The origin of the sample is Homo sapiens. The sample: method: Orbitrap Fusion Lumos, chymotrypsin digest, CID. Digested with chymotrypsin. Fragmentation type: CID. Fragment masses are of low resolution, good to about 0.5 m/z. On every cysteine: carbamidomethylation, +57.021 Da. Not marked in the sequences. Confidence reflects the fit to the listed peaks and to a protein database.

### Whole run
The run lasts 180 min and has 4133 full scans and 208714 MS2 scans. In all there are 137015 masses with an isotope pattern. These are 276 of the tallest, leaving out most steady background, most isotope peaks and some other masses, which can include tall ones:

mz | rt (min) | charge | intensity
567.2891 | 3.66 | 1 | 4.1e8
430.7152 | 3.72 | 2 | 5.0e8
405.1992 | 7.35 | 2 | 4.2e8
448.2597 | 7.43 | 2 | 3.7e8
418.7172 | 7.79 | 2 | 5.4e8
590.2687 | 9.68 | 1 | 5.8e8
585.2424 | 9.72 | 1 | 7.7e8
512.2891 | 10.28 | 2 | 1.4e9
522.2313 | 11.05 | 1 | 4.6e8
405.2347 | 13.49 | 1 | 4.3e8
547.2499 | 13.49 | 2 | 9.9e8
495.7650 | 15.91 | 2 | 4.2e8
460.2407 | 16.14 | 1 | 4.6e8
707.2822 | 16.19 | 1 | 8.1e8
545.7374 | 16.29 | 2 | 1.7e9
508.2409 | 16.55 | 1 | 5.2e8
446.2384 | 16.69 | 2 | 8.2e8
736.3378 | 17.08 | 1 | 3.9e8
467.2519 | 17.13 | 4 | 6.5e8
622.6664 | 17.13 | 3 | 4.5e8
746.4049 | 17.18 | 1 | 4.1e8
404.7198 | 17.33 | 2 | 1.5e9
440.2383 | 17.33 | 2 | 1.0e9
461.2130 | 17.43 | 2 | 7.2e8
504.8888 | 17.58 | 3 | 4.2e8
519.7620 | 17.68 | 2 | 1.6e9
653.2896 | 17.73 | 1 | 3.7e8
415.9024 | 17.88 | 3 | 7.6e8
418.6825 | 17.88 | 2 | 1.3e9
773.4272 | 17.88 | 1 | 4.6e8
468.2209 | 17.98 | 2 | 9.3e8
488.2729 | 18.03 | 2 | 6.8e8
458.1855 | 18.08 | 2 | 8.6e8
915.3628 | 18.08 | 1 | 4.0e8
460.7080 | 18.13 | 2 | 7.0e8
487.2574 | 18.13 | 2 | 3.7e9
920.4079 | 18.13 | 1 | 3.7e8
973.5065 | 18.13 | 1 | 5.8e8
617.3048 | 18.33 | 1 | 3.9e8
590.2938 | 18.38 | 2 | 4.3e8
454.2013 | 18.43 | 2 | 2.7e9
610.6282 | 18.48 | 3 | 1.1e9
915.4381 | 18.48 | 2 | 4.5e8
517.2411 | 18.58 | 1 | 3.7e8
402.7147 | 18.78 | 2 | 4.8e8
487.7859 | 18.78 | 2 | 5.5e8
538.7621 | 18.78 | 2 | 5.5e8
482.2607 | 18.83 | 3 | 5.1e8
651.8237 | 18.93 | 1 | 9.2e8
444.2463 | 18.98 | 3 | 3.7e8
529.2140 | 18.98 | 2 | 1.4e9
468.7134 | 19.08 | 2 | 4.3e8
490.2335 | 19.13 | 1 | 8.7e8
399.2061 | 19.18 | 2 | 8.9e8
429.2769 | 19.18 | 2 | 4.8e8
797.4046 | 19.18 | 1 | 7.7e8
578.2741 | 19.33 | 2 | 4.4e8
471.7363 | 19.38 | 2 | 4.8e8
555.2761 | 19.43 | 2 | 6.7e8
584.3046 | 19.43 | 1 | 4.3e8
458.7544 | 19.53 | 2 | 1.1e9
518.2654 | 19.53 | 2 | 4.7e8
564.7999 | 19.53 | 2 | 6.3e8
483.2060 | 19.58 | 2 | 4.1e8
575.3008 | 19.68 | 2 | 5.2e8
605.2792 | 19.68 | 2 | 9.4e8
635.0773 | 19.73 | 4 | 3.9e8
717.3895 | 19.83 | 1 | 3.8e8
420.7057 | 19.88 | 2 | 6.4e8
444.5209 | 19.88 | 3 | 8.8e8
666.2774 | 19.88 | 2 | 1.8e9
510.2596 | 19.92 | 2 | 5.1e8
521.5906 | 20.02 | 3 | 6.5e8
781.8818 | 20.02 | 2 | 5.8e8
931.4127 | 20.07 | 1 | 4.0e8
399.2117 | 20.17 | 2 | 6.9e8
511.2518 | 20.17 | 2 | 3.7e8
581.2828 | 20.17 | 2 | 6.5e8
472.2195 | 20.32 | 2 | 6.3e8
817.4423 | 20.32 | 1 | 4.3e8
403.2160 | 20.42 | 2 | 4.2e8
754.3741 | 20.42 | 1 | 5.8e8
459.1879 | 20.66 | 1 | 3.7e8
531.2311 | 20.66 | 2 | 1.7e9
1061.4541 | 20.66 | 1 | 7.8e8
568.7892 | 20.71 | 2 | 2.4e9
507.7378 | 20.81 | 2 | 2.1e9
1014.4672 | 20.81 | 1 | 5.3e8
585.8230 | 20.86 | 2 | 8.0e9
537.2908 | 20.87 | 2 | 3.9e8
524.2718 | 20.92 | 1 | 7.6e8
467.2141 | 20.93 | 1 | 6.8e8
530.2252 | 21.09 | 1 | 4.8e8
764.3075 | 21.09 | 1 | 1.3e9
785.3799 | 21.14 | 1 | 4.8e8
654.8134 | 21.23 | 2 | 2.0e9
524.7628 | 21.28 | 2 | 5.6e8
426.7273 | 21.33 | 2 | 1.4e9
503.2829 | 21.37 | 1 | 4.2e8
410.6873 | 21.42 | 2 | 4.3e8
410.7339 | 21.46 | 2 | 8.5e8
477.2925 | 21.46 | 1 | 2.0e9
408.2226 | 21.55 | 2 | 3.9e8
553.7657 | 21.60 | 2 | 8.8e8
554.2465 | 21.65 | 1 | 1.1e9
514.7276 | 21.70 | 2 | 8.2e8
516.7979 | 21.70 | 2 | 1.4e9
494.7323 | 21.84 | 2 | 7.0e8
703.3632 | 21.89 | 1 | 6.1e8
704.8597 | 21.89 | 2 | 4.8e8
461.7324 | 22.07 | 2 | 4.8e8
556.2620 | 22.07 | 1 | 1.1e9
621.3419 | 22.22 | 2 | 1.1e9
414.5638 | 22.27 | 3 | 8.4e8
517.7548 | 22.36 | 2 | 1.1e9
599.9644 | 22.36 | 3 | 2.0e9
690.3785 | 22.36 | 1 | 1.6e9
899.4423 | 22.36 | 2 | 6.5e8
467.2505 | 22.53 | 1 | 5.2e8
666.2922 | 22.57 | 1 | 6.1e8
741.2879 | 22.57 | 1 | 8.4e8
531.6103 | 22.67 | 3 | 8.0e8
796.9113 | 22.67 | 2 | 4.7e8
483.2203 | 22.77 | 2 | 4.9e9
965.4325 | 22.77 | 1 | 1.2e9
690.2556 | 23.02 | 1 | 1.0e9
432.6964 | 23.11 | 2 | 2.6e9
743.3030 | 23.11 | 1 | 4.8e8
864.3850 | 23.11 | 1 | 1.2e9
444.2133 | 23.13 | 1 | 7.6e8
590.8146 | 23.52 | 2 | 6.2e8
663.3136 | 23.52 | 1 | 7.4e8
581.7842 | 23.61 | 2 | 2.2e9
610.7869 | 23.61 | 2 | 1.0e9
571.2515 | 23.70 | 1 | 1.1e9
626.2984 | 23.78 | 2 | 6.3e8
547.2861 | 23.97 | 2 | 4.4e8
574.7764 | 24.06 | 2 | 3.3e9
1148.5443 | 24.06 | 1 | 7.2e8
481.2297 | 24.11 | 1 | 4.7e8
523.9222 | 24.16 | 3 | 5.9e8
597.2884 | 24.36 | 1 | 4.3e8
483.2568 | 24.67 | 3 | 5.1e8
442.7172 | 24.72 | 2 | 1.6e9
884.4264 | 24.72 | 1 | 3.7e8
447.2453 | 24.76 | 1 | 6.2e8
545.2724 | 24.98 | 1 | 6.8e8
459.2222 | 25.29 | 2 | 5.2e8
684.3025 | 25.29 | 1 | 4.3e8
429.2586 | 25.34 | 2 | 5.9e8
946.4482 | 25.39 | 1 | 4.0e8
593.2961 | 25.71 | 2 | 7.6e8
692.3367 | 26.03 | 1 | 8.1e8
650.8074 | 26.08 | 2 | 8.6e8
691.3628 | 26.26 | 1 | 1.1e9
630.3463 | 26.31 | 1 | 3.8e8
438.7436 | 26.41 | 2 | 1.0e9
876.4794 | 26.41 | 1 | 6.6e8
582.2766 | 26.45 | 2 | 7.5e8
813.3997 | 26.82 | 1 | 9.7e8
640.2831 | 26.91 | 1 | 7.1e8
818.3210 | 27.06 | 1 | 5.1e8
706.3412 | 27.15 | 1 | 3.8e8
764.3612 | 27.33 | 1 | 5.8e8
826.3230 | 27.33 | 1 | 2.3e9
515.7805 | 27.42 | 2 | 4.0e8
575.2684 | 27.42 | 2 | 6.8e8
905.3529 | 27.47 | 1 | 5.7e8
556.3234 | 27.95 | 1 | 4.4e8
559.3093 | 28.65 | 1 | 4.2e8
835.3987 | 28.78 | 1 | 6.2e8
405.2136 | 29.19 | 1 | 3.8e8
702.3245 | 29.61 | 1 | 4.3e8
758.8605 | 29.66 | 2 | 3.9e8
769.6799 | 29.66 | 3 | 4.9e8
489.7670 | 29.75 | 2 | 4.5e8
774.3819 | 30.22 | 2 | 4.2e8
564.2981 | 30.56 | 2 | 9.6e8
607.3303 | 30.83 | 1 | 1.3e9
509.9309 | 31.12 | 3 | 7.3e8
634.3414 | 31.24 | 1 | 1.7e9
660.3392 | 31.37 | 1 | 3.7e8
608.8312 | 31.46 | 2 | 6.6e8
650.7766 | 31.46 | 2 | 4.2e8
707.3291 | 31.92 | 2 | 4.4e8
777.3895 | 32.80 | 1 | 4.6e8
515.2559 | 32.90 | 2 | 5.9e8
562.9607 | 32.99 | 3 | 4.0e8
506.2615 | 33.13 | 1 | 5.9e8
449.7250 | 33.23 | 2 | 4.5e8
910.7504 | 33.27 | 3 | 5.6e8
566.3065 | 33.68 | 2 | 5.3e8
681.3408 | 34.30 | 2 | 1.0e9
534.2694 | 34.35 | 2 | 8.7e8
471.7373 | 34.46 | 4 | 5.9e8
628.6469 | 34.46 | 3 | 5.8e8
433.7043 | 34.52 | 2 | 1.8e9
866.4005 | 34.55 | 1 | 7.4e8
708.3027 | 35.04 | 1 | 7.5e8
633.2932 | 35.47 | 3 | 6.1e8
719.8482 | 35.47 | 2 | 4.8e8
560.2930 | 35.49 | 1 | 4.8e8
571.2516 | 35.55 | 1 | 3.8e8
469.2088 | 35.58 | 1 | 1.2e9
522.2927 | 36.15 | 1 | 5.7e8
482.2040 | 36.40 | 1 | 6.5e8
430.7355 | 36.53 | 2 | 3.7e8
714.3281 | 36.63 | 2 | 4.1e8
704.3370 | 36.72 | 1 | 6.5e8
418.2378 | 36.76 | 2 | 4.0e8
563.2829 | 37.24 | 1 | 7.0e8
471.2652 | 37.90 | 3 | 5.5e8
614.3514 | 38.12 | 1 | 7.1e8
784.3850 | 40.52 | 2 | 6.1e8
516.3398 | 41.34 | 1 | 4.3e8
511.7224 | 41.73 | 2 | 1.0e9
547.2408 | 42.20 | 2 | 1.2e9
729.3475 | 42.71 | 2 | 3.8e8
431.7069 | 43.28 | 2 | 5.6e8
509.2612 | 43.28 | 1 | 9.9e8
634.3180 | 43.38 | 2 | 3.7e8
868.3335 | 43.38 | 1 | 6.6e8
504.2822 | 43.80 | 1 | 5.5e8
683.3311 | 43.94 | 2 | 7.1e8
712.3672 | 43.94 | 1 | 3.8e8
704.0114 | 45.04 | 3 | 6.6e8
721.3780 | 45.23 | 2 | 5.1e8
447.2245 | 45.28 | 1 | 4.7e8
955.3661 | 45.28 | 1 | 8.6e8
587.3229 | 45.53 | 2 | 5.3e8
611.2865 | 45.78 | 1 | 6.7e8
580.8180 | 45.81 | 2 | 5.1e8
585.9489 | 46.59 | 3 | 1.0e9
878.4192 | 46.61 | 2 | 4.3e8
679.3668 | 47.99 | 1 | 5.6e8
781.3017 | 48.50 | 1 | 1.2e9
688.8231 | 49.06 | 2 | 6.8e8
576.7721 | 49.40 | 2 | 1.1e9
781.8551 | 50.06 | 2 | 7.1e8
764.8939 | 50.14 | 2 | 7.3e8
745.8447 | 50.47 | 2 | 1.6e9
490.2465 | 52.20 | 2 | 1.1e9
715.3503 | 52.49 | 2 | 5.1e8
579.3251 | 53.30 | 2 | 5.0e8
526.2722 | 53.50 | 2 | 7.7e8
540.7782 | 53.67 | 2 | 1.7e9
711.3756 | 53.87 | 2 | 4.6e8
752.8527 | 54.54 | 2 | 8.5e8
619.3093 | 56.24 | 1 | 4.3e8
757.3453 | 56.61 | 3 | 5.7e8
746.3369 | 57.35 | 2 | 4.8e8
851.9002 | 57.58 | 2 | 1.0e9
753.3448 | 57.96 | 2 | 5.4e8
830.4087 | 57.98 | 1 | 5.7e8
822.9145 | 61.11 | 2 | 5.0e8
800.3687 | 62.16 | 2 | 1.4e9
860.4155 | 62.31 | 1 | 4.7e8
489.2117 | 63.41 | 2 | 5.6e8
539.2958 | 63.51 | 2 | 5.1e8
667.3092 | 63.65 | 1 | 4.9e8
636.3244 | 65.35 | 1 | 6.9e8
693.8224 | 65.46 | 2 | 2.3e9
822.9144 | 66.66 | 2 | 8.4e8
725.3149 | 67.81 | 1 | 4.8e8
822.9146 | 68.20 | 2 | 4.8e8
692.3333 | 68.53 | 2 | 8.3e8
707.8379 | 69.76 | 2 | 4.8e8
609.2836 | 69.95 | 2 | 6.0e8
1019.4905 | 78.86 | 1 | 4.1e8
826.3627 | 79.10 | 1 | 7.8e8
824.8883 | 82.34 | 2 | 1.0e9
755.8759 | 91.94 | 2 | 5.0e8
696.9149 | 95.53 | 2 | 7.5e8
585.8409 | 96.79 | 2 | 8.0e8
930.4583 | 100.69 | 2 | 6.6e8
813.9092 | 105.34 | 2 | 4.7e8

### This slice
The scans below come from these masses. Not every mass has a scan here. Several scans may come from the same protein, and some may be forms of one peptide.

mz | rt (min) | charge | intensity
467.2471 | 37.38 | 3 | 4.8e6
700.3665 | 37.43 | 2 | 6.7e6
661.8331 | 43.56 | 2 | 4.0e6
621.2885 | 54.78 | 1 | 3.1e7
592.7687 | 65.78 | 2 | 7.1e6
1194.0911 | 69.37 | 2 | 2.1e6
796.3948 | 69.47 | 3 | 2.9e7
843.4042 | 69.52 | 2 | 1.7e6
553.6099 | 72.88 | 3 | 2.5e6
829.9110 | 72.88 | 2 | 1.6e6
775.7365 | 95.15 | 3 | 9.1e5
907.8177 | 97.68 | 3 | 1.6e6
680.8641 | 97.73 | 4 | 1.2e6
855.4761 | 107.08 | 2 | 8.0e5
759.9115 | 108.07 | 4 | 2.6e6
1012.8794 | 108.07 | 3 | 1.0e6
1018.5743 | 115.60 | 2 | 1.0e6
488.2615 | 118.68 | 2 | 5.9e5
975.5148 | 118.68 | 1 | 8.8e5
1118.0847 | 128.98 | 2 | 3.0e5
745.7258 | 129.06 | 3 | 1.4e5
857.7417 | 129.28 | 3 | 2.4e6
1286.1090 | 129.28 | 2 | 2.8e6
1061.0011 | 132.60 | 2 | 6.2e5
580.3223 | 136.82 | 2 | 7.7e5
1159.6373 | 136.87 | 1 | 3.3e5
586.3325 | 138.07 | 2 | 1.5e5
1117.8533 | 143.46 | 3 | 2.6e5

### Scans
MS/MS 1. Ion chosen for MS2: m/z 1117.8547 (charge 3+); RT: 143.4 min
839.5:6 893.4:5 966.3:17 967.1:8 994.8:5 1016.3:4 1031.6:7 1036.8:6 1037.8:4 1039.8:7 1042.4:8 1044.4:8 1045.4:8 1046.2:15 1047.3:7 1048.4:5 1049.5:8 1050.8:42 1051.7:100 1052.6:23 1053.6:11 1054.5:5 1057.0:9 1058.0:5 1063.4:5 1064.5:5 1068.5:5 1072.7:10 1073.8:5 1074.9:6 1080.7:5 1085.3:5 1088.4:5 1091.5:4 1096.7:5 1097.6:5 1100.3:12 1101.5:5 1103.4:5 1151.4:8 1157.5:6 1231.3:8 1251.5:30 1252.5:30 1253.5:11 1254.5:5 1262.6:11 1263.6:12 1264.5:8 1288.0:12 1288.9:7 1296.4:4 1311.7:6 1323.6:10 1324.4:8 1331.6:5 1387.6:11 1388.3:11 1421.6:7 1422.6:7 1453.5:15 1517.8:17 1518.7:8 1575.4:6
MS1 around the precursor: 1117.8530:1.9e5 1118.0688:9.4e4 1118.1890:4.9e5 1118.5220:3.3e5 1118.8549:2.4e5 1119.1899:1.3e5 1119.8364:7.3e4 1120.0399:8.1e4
Ranking:
1. FAGHYDTPYPLPKSDQIGLPDFNAGAMENW: fairly confident, 90%
From: Aminopeptidase N (ANPEP, P15144)
Peak annotations: 1050.8 -> b19++, 1251.5 -> y11, 966.3 -> b17++, 1288.0 -> b23++, 1387.6 -> b26++, 1262.6 -> b11, 1323.6 -> b24++, 1045.4 -> y19++ or y28+++, 1422.6 -> y13 M+1, 1421.6 -> y13

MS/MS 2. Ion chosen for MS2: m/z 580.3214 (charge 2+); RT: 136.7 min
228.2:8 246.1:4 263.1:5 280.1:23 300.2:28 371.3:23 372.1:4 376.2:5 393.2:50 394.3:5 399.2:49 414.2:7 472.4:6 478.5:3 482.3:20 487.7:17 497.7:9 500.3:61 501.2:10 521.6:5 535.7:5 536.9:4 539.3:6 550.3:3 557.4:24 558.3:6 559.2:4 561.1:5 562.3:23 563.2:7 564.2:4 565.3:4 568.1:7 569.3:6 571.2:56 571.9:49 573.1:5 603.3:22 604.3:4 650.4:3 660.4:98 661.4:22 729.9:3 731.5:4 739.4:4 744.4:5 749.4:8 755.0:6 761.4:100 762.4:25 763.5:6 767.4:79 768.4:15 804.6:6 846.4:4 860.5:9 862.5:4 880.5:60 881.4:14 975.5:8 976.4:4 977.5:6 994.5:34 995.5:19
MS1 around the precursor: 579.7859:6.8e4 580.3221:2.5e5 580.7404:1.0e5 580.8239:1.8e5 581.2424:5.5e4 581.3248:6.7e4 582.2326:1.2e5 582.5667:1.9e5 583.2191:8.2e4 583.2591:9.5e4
Ranking:
1. ALN(+0.98)VTGPILNF: fairly confident, 90%
From: Aminopeptidase N (ANPEP, P15144)
Peak annotations: 761.4 -> y7, 660.4 -> y6, 767.4 -> b8, 500.3 -> b5, 880.5 -> b9, 571.2 -> parent-H2O++, 393.2 -> y3, 399.2 -> b4, 994.5 -> b10, 300.2 -> b3, 762.4 -> y7 M+1, 557.4 -> b6, 280.1 -> y2, 371.3 -> a4, 603.3 -> y5, 661.4 -> y6 M+1, 482.3 -> b5-H2O, 995.5 -> b10 M+1, 768.4 -> b8 M+1, 881.4 -> b9 M+1, 501.2 -> b5 M+1, 860.5 -> y8, 975.5 -> y9, 749.4 -> b8-H2O, 558.3 -> b6 M+1, 539.3 -> b6-H2O, 977.5 -> b10-NH3, 394.3 -> y3 M+1, 376.2 -> y3-NH3, 263.1 -> y2-NH3, 744.4 -> y7-NH3, 604.3 -> y5 M+1, 739.4 -> a8, 862.5 -> b9-H2O

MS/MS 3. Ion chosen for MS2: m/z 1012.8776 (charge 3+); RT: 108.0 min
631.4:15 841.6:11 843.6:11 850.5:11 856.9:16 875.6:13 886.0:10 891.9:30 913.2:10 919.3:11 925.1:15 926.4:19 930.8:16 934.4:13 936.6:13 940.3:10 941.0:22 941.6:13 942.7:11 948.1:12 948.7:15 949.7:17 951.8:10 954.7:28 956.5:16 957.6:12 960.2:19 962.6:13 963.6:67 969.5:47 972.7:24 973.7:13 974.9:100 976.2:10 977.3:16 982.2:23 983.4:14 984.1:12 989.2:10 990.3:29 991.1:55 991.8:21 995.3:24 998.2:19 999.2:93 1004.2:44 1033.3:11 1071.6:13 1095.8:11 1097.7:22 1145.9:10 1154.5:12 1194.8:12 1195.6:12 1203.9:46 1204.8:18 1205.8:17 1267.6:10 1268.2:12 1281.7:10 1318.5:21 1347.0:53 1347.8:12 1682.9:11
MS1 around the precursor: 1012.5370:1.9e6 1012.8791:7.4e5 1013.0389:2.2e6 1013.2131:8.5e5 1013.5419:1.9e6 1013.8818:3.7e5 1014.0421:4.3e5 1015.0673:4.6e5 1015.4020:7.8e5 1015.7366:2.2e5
Ranking:
1. DTKGPEIRTGILQGGPESEVELVKGSQVL: confident, 99%
From: Pyruvate kinase PKLR (PKLR, P30613)
Peak annotations: 1347.0 -> y26++, 969.5 -> b28+++, 1203.9 -> b23++, 972.7 -> y9, 1097.7 -> b21++, 1318.5 -> y25++, 991.8 -> y19++, 631.4 -> y6, 973.7 -> y9 M+1, 1071.6 -> y10, 875.6 -> b17++, 1194.8 -> b23-H2O++, 1154.5 -> b22++, 919.3 -> b18++, 843.6 -> y8, 1033.3 -> b20++, 1267.6 -> b24++, 1281.7 -> b12

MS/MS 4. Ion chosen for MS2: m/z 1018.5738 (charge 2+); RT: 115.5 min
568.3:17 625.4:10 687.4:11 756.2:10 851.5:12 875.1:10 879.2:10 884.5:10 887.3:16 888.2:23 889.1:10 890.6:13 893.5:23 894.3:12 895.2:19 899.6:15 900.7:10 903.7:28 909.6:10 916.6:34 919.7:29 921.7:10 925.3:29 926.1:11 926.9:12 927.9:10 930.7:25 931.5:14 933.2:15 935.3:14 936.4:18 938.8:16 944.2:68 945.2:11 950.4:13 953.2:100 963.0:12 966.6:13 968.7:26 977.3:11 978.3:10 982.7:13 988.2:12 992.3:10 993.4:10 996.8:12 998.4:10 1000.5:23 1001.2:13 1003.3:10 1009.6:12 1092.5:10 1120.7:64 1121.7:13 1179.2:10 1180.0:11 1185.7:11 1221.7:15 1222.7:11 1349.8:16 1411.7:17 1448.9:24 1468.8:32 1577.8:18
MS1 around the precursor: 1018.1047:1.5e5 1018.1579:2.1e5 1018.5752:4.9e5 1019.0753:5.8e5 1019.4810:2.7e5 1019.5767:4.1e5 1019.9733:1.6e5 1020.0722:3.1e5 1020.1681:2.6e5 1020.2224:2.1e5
Ranking:
1. VVQKIGPEGLVTQVENGGVL: confident, 99%
From: Pyruvate kinase PKLR (PKLR, P30613)
Peak annotations: 953.2 -> b19++, 944.2 -> b19-H2O++, 1120.7 -> b11, 916.6 -> y9, 1468.8 -> y15, 919.7 -> y18++, 1448.9 -> b14, 1577.8 -> b15, 1411.7 -> y14, 568.3 -> b5, 1349.8 -> b13, 1221.7 -> b12, 1121.7 -> b11 M+1, 1009.6 -> parent-H2O++, 851.5 -> b8, 687.4 -> y7, 1185.7 -> y12, 1222.7 -> b12 M+1, 625.4 -> b6

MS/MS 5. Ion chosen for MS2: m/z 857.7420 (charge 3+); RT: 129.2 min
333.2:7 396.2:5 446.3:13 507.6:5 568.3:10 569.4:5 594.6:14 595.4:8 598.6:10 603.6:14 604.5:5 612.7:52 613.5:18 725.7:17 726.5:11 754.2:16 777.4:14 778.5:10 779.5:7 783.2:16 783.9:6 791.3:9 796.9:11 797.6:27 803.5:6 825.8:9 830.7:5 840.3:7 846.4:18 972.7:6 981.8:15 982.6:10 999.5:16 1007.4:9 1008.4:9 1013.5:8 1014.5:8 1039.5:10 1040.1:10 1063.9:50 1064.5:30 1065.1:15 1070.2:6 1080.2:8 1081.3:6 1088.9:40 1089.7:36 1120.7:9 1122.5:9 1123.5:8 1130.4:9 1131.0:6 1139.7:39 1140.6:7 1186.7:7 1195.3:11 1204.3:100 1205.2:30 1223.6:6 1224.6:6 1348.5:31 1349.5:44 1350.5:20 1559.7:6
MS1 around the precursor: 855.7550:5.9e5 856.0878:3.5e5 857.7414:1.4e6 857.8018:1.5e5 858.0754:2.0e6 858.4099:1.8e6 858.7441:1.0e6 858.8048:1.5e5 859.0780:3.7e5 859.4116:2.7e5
Ranking:
1. SNMLPKGPSTPLPEDPN(+0.98)WNVTEF: leaning, 80%
2. SNMLPKGPSTPLPEDPNWN(+0.98)VTEF: doubtful, 15%
The peaks do not settle the modification site.
From: Aminopeptidase N (ANPEP, P15144)
Peak annotations for the leading candidate: 612.7 -> b12++, 1063.9 -> y19++, 1088.9 -> b20++, 1348.5 -> y11, 725.7 -> b14++, 783.2 -> b15++, 981.8 -> b18++, 777.4 -> y6-H2O, 446.3 -> b4, 1039.5 -> b19++, 1007.4 -> y8, 1122.5 -> y9, 1013.5 -> b10, 333.2 -> b3, 1223.6 -> b12, 396.2 -> y3, 507.6 -> b10++

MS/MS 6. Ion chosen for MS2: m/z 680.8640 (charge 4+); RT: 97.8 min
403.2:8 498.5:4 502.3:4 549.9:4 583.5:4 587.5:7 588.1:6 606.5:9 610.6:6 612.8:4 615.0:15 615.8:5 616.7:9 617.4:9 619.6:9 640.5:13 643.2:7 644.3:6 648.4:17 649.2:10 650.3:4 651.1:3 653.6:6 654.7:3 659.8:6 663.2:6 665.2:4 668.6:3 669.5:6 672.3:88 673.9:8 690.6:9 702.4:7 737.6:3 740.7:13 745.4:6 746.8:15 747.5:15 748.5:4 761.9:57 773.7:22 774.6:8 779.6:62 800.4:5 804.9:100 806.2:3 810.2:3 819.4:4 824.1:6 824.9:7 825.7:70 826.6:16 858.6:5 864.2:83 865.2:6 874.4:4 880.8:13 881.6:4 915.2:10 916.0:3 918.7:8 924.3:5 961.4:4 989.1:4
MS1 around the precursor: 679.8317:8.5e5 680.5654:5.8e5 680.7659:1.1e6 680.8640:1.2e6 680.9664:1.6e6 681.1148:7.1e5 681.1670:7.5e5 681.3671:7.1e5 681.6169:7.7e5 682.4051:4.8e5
Ranking:
1. GSRKGVNLPGAQVDLPGLSEQDVRDL: fairly confident, 90%
From: Pyruvate kinase PKLR (PKLR, P30613)
Peak annotations: 864.2 -> b25+++, 825.7 -> b24+++, 773.7 -> b23+++, 615.0 -> y11++, 746.8 -> b15++, 740.7 -> b22+++, 880.8 -> b18++, 915.2 -> b19-H2O++, 690.6 -> b14++, 616.7 -> b19+++, 617.4 -> y5, 403.2 -> y3, 745.4 -> y6, 961.4 -> y8, 874.4 -> y7, 502.3 -> y4

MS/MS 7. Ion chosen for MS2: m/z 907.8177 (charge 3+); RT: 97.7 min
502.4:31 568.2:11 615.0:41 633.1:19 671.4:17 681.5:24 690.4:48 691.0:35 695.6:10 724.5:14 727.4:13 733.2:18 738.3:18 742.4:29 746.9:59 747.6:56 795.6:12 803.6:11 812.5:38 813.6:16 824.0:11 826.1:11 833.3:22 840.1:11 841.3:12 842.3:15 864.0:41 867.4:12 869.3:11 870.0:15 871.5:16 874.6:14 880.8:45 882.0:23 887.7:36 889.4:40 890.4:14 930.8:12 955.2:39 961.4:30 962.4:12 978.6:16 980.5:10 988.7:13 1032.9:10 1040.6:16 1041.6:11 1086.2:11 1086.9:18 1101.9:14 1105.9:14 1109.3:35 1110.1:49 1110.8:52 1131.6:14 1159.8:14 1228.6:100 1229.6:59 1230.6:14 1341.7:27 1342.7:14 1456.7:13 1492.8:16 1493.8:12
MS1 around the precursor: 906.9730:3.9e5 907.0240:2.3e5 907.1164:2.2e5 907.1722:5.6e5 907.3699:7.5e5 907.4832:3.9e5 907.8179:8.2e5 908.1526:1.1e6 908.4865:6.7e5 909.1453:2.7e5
Ranking:
1. GSRKGVNLPGAQVDLPGLSEQDVRDL isolated at M+1: fairly confident, 90%
From: Pyruvate kinase PKLR (PKLR, P30613)
Peak annotations: 1228.6 -> y11, 1229.6 -> y11 M+1, 746.9 -> b15++, 1110.1 -> b22++, 690.4 -> b14++, 880.8 -> b18++, 864.0 -> b25+++, 615.0 -> y11++, 955.2 -> y18++, 812.5 -> b8, 502.4 -> y4, 961.4 -> y8, 1341.7 -> y12, 681.5 -> b14-H2O++ or b7-H2O, 633.1 -> b13++, 671.4 -> y12++ or a7, 813.6 -> b8 M+1, 1492.8 -> b15, 871.5 -> b18-H2O++, 842.3 -> y15++, 1131.6 -> y10, 1342.7 -> y12 M+1, 1159.8 -> b23++, 1456.7 -> y13, 988.7 -> b20++, 1493.8 -> b15 M+1, 962.4 -> y8 M+1, 795.6 -> b16++, 824.0 -> b17++

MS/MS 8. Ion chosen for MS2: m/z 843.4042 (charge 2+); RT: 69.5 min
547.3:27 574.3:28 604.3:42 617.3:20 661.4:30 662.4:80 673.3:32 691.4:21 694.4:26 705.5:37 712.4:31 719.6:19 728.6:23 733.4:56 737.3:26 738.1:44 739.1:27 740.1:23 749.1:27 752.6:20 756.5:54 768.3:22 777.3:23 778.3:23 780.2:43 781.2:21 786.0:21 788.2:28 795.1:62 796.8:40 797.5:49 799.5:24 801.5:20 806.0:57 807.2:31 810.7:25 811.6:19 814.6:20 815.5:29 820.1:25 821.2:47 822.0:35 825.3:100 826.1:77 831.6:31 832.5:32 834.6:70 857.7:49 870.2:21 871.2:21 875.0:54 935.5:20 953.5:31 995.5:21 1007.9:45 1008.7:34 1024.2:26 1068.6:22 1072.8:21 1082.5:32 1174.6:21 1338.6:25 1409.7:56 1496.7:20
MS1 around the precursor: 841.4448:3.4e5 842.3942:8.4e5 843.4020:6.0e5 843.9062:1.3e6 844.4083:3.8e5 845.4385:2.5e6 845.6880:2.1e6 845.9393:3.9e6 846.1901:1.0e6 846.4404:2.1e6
Ranking:
1. IVSEFDYVEKQASNG: confident, 99%
From: Aminopeptidase N (ANPEP, P15144)
Peak annotations: 834.6 -> parent-H2O++, 806.0 -> b14++, 1409.7 -> b12, 733.4 -> y7, 604.3 -> y6, 705.5 -> b12++, 1082.5 -> b9, 673.3 -> b6-H2O, 832.5 -> y8, 953.5 -> b8, 749.1 -> b13++, 737.3 -> y13++, 1338.6 -> b11, 995.5 -> y9, 691.4 -> b6, 1496.7 -> b13, 935.5 -> b8-H2O

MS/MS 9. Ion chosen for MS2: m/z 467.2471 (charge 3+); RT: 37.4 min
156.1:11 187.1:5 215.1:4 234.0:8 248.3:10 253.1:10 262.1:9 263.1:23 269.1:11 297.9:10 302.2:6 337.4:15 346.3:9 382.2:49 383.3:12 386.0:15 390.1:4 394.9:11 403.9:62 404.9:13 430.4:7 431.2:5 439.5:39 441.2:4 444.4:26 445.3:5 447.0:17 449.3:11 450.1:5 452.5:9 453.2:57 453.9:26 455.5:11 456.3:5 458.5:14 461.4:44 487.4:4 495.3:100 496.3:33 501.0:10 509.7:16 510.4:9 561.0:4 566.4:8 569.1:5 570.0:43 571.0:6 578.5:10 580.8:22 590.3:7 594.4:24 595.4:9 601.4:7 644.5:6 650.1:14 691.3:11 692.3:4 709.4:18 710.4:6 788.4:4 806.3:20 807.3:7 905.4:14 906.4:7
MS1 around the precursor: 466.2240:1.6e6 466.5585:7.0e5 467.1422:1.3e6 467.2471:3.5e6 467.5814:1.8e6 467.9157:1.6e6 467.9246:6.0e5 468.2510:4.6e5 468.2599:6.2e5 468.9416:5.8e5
Ranking:
1. TCKEATDVIIIH: confident, 99%
From: Aminopeptidase N (ANPEP, P15144)
Peak annotations: 495.3 -> y4, 403.9 -> b7++, 453.2 -> b8++, 382.2 -> y3, 461.4 -> parent-H2O+++, 570.0 -> y10++, 496.3 -> y4 M+1, 444.4 -> b8-H2O++, 594.4 -> y5, 806.3 -> b7, 709.4 -> y6, 509.7 -> b9++, 337.4 -> b6-H2O++, 650.1 -> y11++, 905.4 -> b8, 383.3 -> y3 M+1, 156.1 -> y1, 691.3 -> b6, 269.1 -> y2, 394.9 -> b7-H2O++, 297.9 -> y5++, 501.0 -> b9-H2O++, 248.3 -> y4++, 262.1 -> b2, 346.3 -> b6++ or y6-H2O++, 595.4 -> y5 M+1, 566.4 -> b10++, 807.3 -> b7 M+1, 590.3 -> b5, 906.4 -> b8 M+1, 710.4 -> y6 M+1, 441.2 -> y8++, 692.3 -> b6 M+1, 390.1 -> b3, 561.0 -> y10-H2O++, 788.4 -> b7-H2O

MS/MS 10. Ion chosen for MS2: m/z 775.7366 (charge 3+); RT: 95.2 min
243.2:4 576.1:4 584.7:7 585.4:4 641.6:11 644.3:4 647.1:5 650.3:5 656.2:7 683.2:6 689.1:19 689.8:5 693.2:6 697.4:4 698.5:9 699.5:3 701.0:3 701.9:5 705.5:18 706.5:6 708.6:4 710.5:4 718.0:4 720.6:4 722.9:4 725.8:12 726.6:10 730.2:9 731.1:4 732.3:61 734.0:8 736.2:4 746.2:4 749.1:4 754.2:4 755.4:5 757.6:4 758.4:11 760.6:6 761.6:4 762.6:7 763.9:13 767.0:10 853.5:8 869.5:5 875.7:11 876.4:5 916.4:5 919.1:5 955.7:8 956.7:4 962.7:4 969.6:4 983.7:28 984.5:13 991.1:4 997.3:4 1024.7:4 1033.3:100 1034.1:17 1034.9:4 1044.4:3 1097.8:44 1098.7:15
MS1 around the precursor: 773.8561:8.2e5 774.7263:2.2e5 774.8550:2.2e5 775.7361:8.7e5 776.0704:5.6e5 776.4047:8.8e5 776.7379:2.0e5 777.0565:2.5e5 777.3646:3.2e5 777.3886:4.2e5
Against scan 3, this peptide measures about 711.42 Da lighter. Shared peaks include scan 3's b17++, b18++, b20++ and b21++. Shifted by that mass, divided by the ion's charge: that scan's b28+++ to 732.3 (b21+++ here), y25++ to 962.7 (y18++ here), y26++ to 991.1 (y19++ here).
Ranking:
1. DTKGPEIRTGILQGGPESEVEL: confident, 99%
From: Pyruvate kinase PKLR (PKLR, P30613)
Peak annotations: 1033.3 -> b20++, 732.3 -> b21+++, 1097.8 -> b21++, 983.7 -> b19++, 689.1 -> b20+++, 705.5 -> b13++ or y6, 875.7 -> b17++, 641.6 -> b12++, 734.0 -> b14++, 762.6 -> b15++, 919.1 -> b18++, 916.4 -> y9, 243.2 -> y2-H2O, 962.7 -> y18++, 991.1 -> y19++, 1044.4 -> y10

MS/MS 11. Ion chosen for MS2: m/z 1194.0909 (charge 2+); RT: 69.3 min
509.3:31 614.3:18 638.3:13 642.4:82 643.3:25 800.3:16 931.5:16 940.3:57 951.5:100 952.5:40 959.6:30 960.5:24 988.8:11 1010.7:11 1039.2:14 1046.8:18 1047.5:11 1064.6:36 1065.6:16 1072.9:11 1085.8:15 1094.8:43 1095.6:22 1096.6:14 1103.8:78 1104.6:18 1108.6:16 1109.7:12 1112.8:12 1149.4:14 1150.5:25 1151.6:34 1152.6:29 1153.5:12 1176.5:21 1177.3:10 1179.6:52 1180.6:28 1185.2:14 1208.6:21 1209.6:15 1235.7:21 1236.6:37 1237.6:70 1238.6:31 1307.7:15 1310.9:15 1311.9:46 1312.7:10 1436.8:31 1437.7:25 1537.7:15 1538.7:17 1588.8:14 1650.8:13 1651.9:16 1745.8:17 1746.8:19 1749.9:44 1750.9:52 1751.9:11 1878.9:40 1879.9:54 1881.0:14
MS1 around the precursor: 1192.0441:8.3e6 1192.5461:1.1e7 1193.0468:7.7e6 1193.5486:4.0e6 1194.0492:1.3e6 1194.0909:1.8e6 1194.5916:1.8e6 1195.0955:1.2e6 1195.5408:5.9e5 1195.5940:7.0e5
Ranking:
1. RGVGGSQPPDIDKTELVEPTEY: confident, 99%
From: Aminopeptidase N (ANPEP, P15144)
Peak annotations: 951.5 -> b10, 642.4 -> b7, 1103.8 -> b21++, 940.3 -> b18++, 1879.9 -> b18 M+1, 1750.9 -> b17 M+1, 1179.6 -> b12, 1749.9 -> b17, 1878.9 -> b18, 952.5 -> b10 M+1, 1064.6 -> b11, 1436.8 -> y12, 509.3 -> y4, 1180.6 -> b12 M+1, 643.3 -> b7 M+1, 1437.7 -> y12 M+1, 1208.6 -> y10, 1746.8 -> y15 M+1, 614.3 -> a7, 1538.7 -> b15 M+1, 1745.8 -> y15, 1651.9 -> b16 M+1, 1065.6 -> b11 M+1, 1537.7 -> b15, 1307.7 -> b13, 1209.6 -> y10 M+1, 1039.2 -> b20++, 1185.2 -> parent-H2O++, 1650.8 -> b16, 638.3 -> y5, 1047.5 -> b11-NH3

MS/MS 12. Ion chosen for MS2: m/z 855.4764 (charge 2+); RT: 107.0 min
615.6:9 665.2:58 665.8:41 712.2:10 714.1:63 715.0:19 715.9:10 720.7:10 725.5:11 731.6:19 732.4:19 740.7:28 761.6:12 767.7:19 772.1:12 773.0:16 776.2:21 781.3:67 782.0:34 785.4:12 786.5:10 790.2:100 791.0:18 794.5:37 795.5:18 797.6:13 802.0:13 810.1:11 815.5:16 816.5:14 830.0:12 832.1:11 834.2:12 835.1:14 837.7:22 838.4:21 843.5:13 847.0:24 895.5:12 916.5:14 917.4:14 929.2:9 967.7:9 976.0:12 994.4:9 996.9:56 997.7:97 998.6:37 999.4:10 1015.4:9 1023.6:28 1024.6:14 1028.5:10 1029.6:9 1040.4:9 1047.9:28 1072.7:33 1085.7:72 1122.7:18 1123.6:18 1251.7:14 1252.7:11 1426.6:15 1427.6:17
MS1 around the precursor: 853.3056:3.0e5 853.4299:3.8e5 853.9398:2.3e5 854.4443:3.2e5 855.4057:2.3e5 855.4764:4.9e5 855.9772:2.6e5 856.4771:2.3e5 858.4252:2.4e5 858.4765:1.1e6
Against scan 4, this peptide measures about 326.19 Da lighter. Shared peaks include scan 4's y9. Shifted by that mass: that scan's b11 to 794.5 (b8 here), b12 to 895.5 (b9 here), b13 to 1023.6 (b10 here), b14 to 1122.7 (b11 here), b15 to 1251.7 (b12 here).
Ranking:
1. KIGPEGLVTQVENGGVL: confident, 99%
From: Pyruvate kinase PKLR (PKLR, P30613)
Peak annotations: 790.2 -> b16++, 794.5 -> b8, 1023.6 -> b10, 795.5 -> b8 M+1, 1122.7 -> b11, 815.5 -> y8, 916.5 -> y9, 1251.7 -> b12, 1024.6 -> b10 M+1, 895.5 -> b9, 1252.7 -> b12 M+1, 1015.4 -> y10

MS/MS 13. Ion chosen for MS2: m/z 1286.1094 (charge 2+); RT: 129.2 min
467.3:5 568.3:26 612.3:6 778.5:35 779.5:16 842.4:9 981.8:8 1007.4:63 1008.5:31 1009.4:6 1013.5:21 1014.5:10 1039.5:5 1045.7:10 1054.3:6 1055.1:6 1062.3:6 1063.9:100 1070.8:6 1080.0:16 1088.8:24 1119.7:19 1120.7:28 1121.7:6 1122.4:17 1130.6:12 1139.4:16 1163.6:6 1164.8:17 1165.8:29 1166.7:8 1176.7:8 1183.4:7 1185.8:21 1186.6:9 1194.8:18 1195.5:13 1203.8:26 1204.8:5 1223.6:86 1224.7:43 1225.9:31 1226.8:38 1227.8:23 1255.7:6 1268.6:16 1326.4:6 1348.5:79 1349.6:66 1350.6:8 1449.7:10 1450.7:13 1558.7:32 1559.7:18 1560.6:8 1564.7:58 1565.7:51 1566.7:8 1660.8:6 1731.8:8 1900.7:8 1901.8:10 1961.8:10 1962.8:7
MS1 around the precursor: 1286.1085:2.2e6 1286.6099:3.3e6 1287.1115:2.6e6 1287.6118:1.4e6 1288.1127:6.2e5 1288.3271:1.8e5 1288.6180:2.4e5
Ranking:
1. SNMLPKGPSTPLPEDPN(+0.98)WNVTEF: tentative, 50%
2. SNMLPKGPSTPLPEDPNWN(+0.98)VTEF: tentative, 40%
The peaks do not settle the modification site.
From: Aminopeptidase N (ANPEP, P15144)
Peak annotations for the leading candidate: 1063.9 -> y19++, 1223.6 -> b12, 1348.5 -> y11, 1349.6 -> y11 M+1, 1007.4 -> y8, 1564.7 -> b15, 1565.7 -> b15 M+1, 1224.7 -> b12 M+1, 1558.7 -> y13, 1008.5 -> y8 M+1, 1203.8 -> b22++, 1013.5 -> b10, 1185.8 -> y21++, 1559.7 -> y13 M+1, 1122.4 -> y9, 1014.5 -> b10 M+1, 1901.8 -> y17 M+1, 1449.7 -> b14, 1176.7 -> y21-H2O++, 1900.7 -> y17, 612.3 -> b12++

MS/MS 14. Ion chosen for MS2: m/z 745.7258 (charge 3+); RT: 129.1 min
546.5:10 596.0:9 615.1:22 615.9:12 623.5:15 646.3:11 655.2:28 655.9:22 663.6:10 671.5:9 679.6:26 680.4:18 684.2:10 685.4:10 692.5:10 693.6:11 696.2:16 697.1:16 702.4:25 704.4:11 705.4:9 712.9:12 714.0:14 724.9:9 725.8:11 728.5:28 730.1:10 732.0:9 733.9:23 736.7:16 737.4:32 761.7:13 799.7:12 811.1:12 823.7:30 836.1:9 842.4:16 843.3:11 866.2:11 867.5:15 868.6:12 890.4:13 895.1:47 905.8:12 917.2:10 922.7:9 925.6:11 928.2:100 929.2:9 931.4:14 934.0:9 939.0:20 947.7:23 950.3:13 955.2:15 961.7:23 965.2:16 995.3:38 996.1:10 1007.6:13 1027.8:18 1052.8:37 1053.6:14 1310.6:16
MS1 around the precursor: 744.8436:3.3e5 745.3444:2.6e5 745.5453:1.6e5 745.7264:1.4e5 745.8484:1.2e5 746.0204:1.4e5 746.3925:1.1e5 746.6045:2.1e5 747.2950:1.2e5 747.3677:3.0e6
Ranking:
1. VNLPGAQVDLPGLSEQDVRDL: fairly confident, 90%
From: Pyruvate kinase PKLR (PKLR, P30613)
Peak annotations: 995.3 -> b19++, 1052.8 -> b20++, 615.1 -> y11++, 842.4 -> y15++, 867.5 -> b17++, 955.2 -> y18++, 1007.6 -> b10, 917.2 -> b18++, 671.5 -> y12++

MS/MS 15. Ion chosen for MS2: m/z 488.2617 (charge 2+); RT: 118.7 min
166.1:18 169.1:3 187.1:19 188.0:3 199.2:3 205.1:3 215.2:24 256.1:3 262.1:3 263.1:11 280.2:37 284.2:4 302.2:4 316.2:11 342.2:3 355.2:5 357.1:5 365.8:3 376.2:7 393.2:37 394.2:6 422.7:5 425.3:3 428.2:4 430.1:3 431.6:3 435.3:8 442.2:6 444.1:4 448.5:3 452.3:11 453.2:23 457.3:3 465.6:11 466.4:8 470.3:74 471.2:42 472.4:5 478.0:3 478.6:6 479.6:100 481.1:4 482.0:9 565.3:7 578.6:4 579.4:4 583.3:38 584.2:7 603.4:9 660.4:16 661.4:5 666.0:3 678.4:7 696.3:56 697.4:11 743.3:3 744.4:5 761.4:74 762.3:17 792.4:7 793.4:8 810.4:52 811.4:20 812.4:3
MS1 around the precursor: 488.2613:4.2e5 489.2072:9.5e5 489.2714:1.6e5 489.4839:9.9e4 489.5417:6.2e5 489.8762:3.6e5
Compared with scan 2, the neutral mass is about 184.12 Da lighter. Recurring here: scan 2's y2, y3, y5, y6 and y7. Moved by the same mass: scan 2's b4 to 215.2 (b2 here), b5 to 316.2 (b3 here), b8 to 583.3 (b6 here), b9 to 696.3 (b7 here), b10 to 810.4 (b8 here).
Ranking:
1. N(+0.98)VTGPILNF: confident, 98%
From: Aminopeptidase N (ANPEP, P15144)
Peak annotations: 479.6 -> parent-H2O++, 470.3 -> b5, 761.4 -> y7, 696.3 -> b7, 810.4 -> b8, 583.3 -> b6, 280.2 -> y2, 393.2 -> y3, 215.2 -> b2, 453.2 -> b5-NH3, 811.4 -> b8 M+1, 187.1 -> a2, 166.1 -> y1, 762.3 -> y7 M+1, 660.4 -> y6, 452.3 -> b5-H2O, 697.4 -> b7 M+1, 263.1 -> y2-NH3, 316.2 -> b3, 603.4 -> y5, 793.4 -> b8-NH3, 584.2 -> b6 M+1, 678.4 -> b7-H2O, 792.4 -> b8-H2O, 376.2 -> y3-NH3, 565.3 -> b6-H2O, 442.2 -> a5, 394.2 -> y3 M+1, 355.2 -> b4-H2O, 661.4 -> y6 M+1, 744.4 -> y7-NH3, 262.1 -> y2-H2O, 743.3 -> y7-H2O

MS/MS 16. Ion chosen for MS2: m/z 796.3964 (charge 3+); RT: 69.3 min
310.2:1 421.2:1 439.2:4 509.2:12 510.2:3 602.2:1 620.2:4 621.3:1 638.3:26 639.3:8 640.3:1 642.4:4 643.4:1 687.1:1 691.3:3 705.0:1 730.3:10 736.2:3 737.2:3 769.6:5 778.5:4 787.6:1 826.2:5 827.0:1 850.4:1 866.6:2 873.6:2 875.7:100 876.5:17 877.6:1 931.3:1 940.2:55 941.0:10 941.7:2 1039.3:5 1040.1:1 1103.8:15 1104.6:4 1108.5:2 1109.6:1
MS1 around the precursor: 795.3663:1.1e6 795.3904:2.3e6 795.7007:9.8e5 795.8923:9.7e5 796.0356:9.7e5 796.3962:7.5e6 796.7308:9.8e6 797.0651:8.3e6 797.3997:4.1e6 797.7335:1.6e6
The same neutral mass as scan 11, in a different charge state and at about the same time. The peaks in common include scan 11's b7, b18++, b20++, b21++, y4 and y5.
Ranking:
1. RGVGGSQPPDIDKTELVEPTEY: fairly confident, 90%
From: Aminopeptidase N (ANPEP, P15144)
Peak annotations: 875.7 -> b17++, 940.2 -> b18++, 638.3 -> y5, 1103.8 -> b21++, 509.2 -> y4, 730.3 -> b21-H2O+++, 639.3 -> y5 M+1, 826.2 -> b16++, 1039.3 -> b20++, 769.6 -> b15++, 620.2 -> y5-H2O, 642.4 -> b7, 736.2 -> b21+++, 510.2 -> y4 M+1, 873.6 -> y15++, 643.4 -> b7 M+1, 621.3 -> y5-H2O M+1

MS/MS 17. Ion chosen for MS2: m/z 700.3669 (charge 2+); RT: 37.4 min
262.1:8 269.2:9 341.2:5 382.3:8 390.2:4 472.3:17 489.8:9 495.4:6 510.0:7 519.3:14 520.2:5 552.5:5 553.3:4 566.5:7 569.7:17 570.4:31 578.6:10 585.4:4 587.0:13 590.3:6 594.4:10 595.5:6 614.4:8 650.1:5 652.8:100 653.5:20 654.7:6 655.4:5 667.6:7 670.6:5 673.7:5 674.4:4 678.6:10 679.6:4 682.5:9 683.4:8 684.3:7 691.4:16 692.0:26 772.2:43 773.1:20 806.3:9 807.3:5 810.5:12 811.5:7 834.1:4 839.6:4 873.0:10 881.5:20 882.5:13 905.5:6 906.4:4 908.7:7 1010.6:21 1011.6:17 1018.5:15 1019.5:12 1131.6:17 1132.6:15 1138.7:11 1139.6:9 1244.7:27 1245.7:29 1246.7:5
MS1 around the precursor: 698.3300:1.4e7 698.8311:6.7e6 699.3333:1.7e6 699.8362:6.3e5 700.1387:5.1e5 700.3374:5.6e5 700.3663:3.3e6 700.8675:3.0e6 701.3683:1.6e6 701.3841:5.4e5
The same neutral mass as scan 9, at another charge and at about the same time. Recurring here: scan 9's b3, b5, b7, b8, y2, y3, y4 and y5.
Ranking:
1. TCKEATDVIIIH: confident, 99%
From: Aminopeptidase N (ANPEP, P15144)
Peak annotations: 1244.7 -> b11, 1010.6 -> y9, 881.5 -> y8, 1011.6 -> y9 M+1, 1131.6 -> b10, 1018.5 -> b9, 1132.6 -> b10 M+1, 519.3 -> b4, 882.5 -> y8 M+1, 810.5 -> y7, 1019.5 -> b9 M+1, 1138.7 -> y10, 594.4 -> y5, 1139.6 -> y10 M+1, 806.3 -> b7, 269.2 -> y2, 262.1 -> b2, 382.3 -> y3, 811.5 -> y7 M+1, 495.4 -> y4, 905.5 -> b8, 590.3 -> b5, 807.3 -> b7 M+1, 520.2 -> b4 M+1, 906.4 -> b8 M+1, 390.2 -> b3

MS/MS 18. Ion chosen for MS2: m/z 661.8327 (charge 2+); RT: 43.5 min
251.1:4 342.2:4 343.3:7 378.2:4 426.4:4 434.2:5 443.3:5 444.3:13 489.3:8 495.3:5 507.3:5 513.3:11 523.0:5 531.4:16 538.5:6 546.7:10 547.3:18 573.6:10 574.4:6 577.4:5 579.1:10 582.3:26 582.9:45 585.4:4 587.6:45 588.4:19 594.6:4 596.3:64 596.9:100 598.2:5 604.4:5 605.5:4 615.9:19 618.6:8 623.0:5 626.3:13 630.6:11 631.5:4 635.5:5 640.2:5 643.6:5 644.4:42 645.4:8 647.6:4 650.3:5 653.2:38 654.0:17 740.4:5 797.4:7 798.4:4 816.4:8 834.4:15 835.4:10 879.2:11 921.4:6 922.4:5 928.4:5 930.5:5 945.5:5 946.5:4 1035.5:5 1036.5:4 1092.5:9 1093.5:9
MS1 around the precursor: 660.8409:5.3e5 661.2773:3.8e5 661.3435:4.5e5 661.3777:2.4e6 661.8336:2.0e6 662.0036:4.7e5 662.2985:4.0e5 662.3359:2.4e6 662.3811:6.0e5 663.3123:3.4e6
Ranking:
1. DYVEKQASNGVL: confident, 99%
From: Aminopeptidase N (ANPEP, P15144)
Peak annotations: 596.3 -> b11++, 653.2 -> parent-H2O++, 834.4 -> b7, 546.7 -> b10++, 1092.5 -> b10, 489.3 -> y5, 921.4 -> b8, 507.3 -> b4, 945.5 -> y9, 635.5 -> b5, 604.4 -> y11++, 928.4 -> y9-NH3, 1035.5 -> b9, 251.1 -> a2, 378.2 -> b3

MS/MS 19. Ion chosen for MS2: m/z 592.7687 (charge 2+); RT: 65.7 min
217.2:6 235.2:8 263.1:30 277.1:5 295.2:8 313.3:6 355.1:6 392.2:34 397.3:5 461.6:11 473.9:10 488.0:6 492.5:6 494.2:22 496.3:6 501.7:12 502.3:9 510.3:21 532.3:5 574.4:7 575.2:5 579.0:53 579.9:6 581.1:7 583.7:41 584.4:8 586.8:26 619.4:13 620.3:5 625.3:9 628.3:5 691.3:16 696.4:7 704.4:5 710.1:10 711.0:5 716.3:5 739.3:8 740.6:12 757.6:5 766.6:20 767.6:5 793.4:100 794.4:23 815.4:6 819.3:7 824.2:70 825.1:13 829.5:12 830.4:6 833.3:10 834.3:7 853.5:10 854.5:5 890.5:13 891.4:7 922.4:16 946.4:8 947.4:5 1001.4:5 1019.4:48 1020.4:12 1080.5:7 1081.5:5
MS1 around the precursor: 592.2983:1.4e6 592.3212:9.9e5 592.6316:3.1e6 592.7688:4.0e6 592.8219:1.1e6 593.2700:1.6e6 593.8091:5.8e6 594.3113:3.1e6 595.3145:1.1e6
Ranking:
1. FDEPAMKAEF: confident, 99%
From: Aminopeptidase N (ANPEP, P15144)
Peak annotations: 793.4 -> y7, 1019.4 -> b9, 583.7 -> parent-H2O++, 392.2 -> b3, 263.1 -> b2, 794.4 -> y7 M+1, 494.2 -> y4, 510.3 -> b9++ or y9-H2O++, 691.3 -> b6, 922.4 -> y8, 890.5 -> b8, 625.3 -> y5, 235.2 -> a2, 295.2 -> y2, 819.3 -> b7, 696.4 -> y6, 891.4 -> b8 M+1, 313.3 -> y5++, 277.1 -> y2-H2O, 397.3 -> y7++, 532.3 -> a5, 1001.4 -> b9-H2O

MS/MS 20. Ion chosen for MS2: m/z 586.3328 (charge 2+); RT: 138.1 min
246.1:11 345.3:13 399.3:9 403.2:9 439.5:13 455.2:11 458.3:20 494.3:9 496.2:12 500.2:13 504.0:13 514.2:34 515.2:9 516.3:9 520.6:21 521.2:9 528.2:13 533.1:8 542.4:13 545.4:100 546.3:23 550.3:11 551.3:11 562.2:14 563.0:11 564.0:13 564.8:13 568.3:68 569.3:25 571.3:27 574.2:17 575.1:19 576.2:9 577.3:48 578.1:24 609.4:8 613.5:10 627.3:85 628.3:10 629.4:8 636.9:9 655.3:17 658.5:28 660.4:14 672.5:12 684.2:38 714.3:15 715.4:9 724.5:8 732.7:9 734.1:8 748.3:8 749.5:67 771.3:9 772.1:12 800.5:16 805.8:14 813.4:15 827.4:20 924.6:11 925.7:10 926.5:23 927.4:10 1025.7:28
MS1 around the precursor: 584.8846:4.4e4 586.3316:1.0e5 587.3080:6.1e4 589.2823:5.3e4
Ranking:
1. IDDGLISLVVQ: confident, 99%
From: Pyruvate kinase PKLR (PKLR, P30613)
Peak annotations: 545.4 -> y5, 627.3 -> b6, 577.3 -> parent-H2O++, 514.2 -> b5, 1025.7 -> b10, 658.5 -> y6, 546.3 -> y5 M+1, 926.5 -> b9, 827.4 -> b8, 458.3 -> y4, 714.3 -> b7, 345.3 -> y3, 496.2 -> b5-H2O, 246.1 -> y2, 927.4 -> b9 M+1, 628.3 -> b6 M+1, 715.4 -> b7 M+1, 515.2 -> b5 M+1, 609.4 -> b6-H2O

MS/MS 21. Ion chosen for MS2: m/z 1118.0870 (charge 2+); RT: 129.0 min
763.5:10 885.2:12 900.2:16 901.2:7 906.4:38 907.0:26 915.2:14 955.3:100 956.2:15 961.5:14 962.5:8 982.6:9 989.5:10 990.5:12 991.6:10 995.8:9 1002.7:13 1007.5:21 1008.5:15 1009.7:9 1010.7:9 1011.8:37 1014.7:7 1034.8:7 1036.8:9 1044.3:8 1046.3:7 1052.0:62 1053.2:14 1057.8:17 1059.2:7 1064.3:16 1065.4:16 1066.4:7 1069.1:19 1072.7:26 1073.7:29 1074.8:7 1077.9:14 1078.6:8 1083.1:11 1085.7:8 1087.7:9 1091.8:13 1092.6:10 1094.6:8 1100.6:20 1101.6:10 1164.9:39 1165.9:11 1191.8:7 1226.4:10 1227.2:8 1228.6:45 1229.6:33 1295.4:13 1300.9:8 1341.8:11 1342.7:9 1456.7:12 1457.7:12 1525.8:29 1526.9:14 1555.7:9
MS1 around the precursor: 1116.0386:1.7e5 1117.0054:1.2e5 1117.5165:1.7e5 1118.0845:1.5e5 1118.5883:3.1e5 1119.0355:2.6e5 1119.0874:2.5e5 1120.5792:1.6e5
Ranking:
1. VNLPGAQVDLPGLSEQDVRDL: fairly confident, 90%
From: Pyruvate kinase PKLR (PKLR, P30613)
Peak annotations: 955.3 -> y18++, 1228.6 -> y11, 906.4 -> y17++, 1011.8 -> y19++, 1229.6 -> y11 M+1, 1007.5 -> b10, 1008.5 -> b10 M+1, 961.5 -> y8, 990.5 -> b10-NH3, 1457.7 -> y13 M+1, 1456.7 -> y13, 1341.8 -> y12, 989.5 -> b10-H2O, 1342.7 -> y12 M+1, 1555.7 -> y14, 962.5 -> y8 M+1

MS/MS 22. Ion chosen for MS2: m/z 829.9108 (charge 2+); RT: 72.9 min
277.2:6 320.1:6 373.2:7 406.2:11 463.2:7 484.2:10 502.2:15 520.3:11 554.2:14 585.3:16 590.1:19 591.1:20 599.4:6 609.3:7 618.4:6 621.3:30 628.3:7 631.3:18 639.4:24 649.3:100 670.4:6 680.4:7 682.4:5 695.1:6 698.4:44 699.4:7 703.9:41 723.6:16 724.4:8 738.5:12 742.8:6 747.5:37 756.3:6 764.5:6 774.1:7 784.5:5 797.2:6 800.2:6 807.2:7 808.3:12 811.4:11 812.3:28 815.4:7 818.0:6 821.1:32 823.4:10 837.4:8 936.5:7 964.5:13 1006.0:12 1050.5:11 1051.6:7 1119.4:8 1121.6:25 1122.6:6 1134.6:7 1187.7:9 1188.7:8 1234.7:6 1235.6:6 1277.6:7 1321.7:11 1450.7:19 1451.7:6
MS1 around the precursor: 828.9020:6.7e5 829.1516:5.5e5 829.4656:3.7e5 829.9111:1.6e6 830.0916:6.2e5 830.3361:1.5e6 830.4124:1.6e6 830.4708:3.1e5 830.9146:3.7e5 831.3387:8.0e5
Ranking:
1. HAESIANVREAVESF: confident, 99%
From: Pyruvate kinase PKLR (PKLR, P30613)
Peak annotations: 703.9 -> b13++, 747.5 -> b14++, 821.1 -> parent-H2O++, 1121.6 -> y10, 639.4 -> b12++, 590.1 -> b11++, 1450.7 -> y13, 554.2 -> b10++, 1050.5 -> y9, 1321.7 -> y12, 520.3 -> b5-H2O, 837.4 -> y7, 463.2 -> y4-H2O, 936.5 -> y8, 1277.6 -> b12, 1051.6 -> y9 M+1, 609.3 -> b6, 320.1 -> b3-H2O, 1122.6 -> y10 M+1, 1234.7 -> y11, 1451.7 -> y13 M+1

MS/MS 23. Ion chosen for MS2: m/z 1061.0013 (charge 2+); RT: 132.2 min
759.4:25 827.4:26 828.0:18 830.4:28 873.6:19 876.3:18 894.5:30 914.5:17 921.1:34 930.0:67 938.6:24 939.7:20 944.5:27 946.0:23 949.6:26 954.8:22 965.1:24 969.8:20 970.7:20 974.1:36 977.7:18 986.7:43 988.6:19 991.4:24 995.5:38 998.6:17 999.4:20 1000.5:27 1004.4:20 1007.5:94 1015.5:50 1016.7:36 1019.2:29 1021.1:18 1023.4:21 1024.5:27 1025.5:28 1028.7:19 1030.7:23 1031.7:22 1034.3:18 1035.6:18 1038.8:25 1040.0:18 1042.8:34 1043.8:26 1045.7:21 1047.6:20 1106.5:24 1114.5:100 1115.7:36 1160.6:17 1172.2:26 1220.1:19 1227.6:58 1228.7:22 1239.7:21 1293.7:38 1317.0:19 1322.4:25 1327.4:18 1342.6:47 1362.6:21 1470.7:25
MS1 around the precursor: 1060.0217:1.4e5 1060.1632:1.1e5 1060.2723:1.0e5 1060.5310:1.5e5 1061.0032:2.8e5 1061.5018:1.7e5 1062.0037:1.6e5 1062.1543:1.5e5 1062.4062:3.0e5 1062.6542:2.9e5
Ranking:
1. RAETSDVANAVLDGADCIML: confident, 99%
From: Pyruvate kinase PKLR (PKLR, P30613)
Peak annotations: 1114.5 -> b11, 1007.5 -> y9, 930.0 -> b18++, 1227.6 -> b12, 1015.5 -> b10, 1342.6 -> b13, 995.5 -> b19++, 1016.7 -> b10 M+1, 1115.7 -> b11 M+1, 894.5 -> y8, 830.4 -> b8, 944.5 -> b9, 1470.7 -> b15, 759.4 -> b7, 1106.5 -> y10, 1228.7 -> b12 M+1, 1362.6 -> y13

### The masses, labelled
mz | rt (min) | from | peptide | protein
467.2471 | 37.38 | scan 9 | TCKEATDVIIIH | ANPEP
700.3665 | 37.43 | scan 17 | TCKEATDVIIIH | ANPEP
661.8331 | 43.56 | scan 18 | DYVEKQASNGVL | ANPEP
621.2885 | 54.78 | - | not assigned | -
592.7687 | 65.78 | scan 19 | FDEPAMKAEF | ANPEP
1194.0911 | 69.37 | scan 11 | RGVGGSQPPDIDKTELVEPTEY | ANPEP
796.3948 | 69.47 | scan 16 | RGVGGSQPPDIDKTELVEPTEY | ANPEP
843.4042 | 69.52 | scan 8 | IVSEFDYVEKQASNG | ANPEP
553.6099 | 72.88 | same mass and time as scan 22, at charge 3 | HAESIANVREAVESF | PKLR
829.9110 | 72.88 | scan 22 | HAESIANVREAVESF | PKLR
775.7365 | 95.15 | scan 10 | DTKGPEIRTGILQGGPESEVEL | PKLR
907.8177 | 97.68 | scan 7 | GSRKGVNLPGAQVDLPGLSEQDVRDL isolated at M+1 | PKLR
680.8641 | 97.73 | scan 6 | GSRKGVNLPGAQVDLPGLSEQDVRDL | PKLR
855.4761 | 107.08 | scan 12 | KIGPEGLVTQVENGGVL | PKLR
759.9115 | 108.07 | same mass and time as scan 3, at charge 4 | DTKGPEIRTGILQGGPESEVELVKGSQVL | PKLR
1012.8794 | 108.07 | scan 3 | DTKGPEIRTGILQGGPESEVELVKGSQVL | PKLR
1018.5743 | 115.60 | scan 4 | VVQKIGPEGLVTQVENGGVL | PKLR
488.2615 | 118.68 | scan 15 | N(+0.98)VTGPILNF | ANPEP
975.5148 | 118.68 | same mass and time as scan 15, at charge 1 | N(+0.98)VTGPILNF | ANPEP
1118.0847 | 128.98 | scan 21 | VNLPGAQVDLPGLSEQDVRDL | PKLR
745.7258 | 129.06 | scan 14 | VNLPGAQVDLPGLSEQDVRDL | PKLR
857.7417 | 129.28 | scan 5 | SNMLPKGPSTPLPEDPN(+0.98)WNVTEF (site uncertain) | ANPEP
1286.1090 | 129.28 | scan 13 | SNMLPKGPSTPLPEDPN(+0.98)WNVTEF (site uncertain) | ANPEP
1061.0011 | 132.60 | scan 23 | RAETSDVANAVLDGADCIML | PKLR
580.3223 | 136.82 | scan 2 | ALN(+0.98)VTGPILNF | ANPEP
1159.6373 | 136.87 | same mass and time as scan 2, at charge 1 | ALN(+0.98)VTGPILNF | ANPEP
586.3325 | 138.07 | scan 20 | IDDGLISLVVQ | PKLR
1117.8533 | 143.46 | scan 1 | FAGHYDTPYPLPKSDQIGLPDFNAGAMENW | ANPEP

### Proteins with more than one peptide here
- Scans 1, 2, 5, 8, 9, 11, 13, 15, 16, 17, 18 and 19: 9 peptides of Aminopeptidase N (ANPEP, P15144). These scans cover residues 112-123, 140-161, 224-233, 247-269, 283-299 and 317-357 of its 967 residues.
- Scans 3, 4, 6, 7, 10, 12, 14, 20, 21, 22 and 23: 9 peptides of Pyruvate kinase PKLR (PKLR, P30613). These scans cover residues 127-141, 156-184, 219-272 and 385-404 of its 574 residues.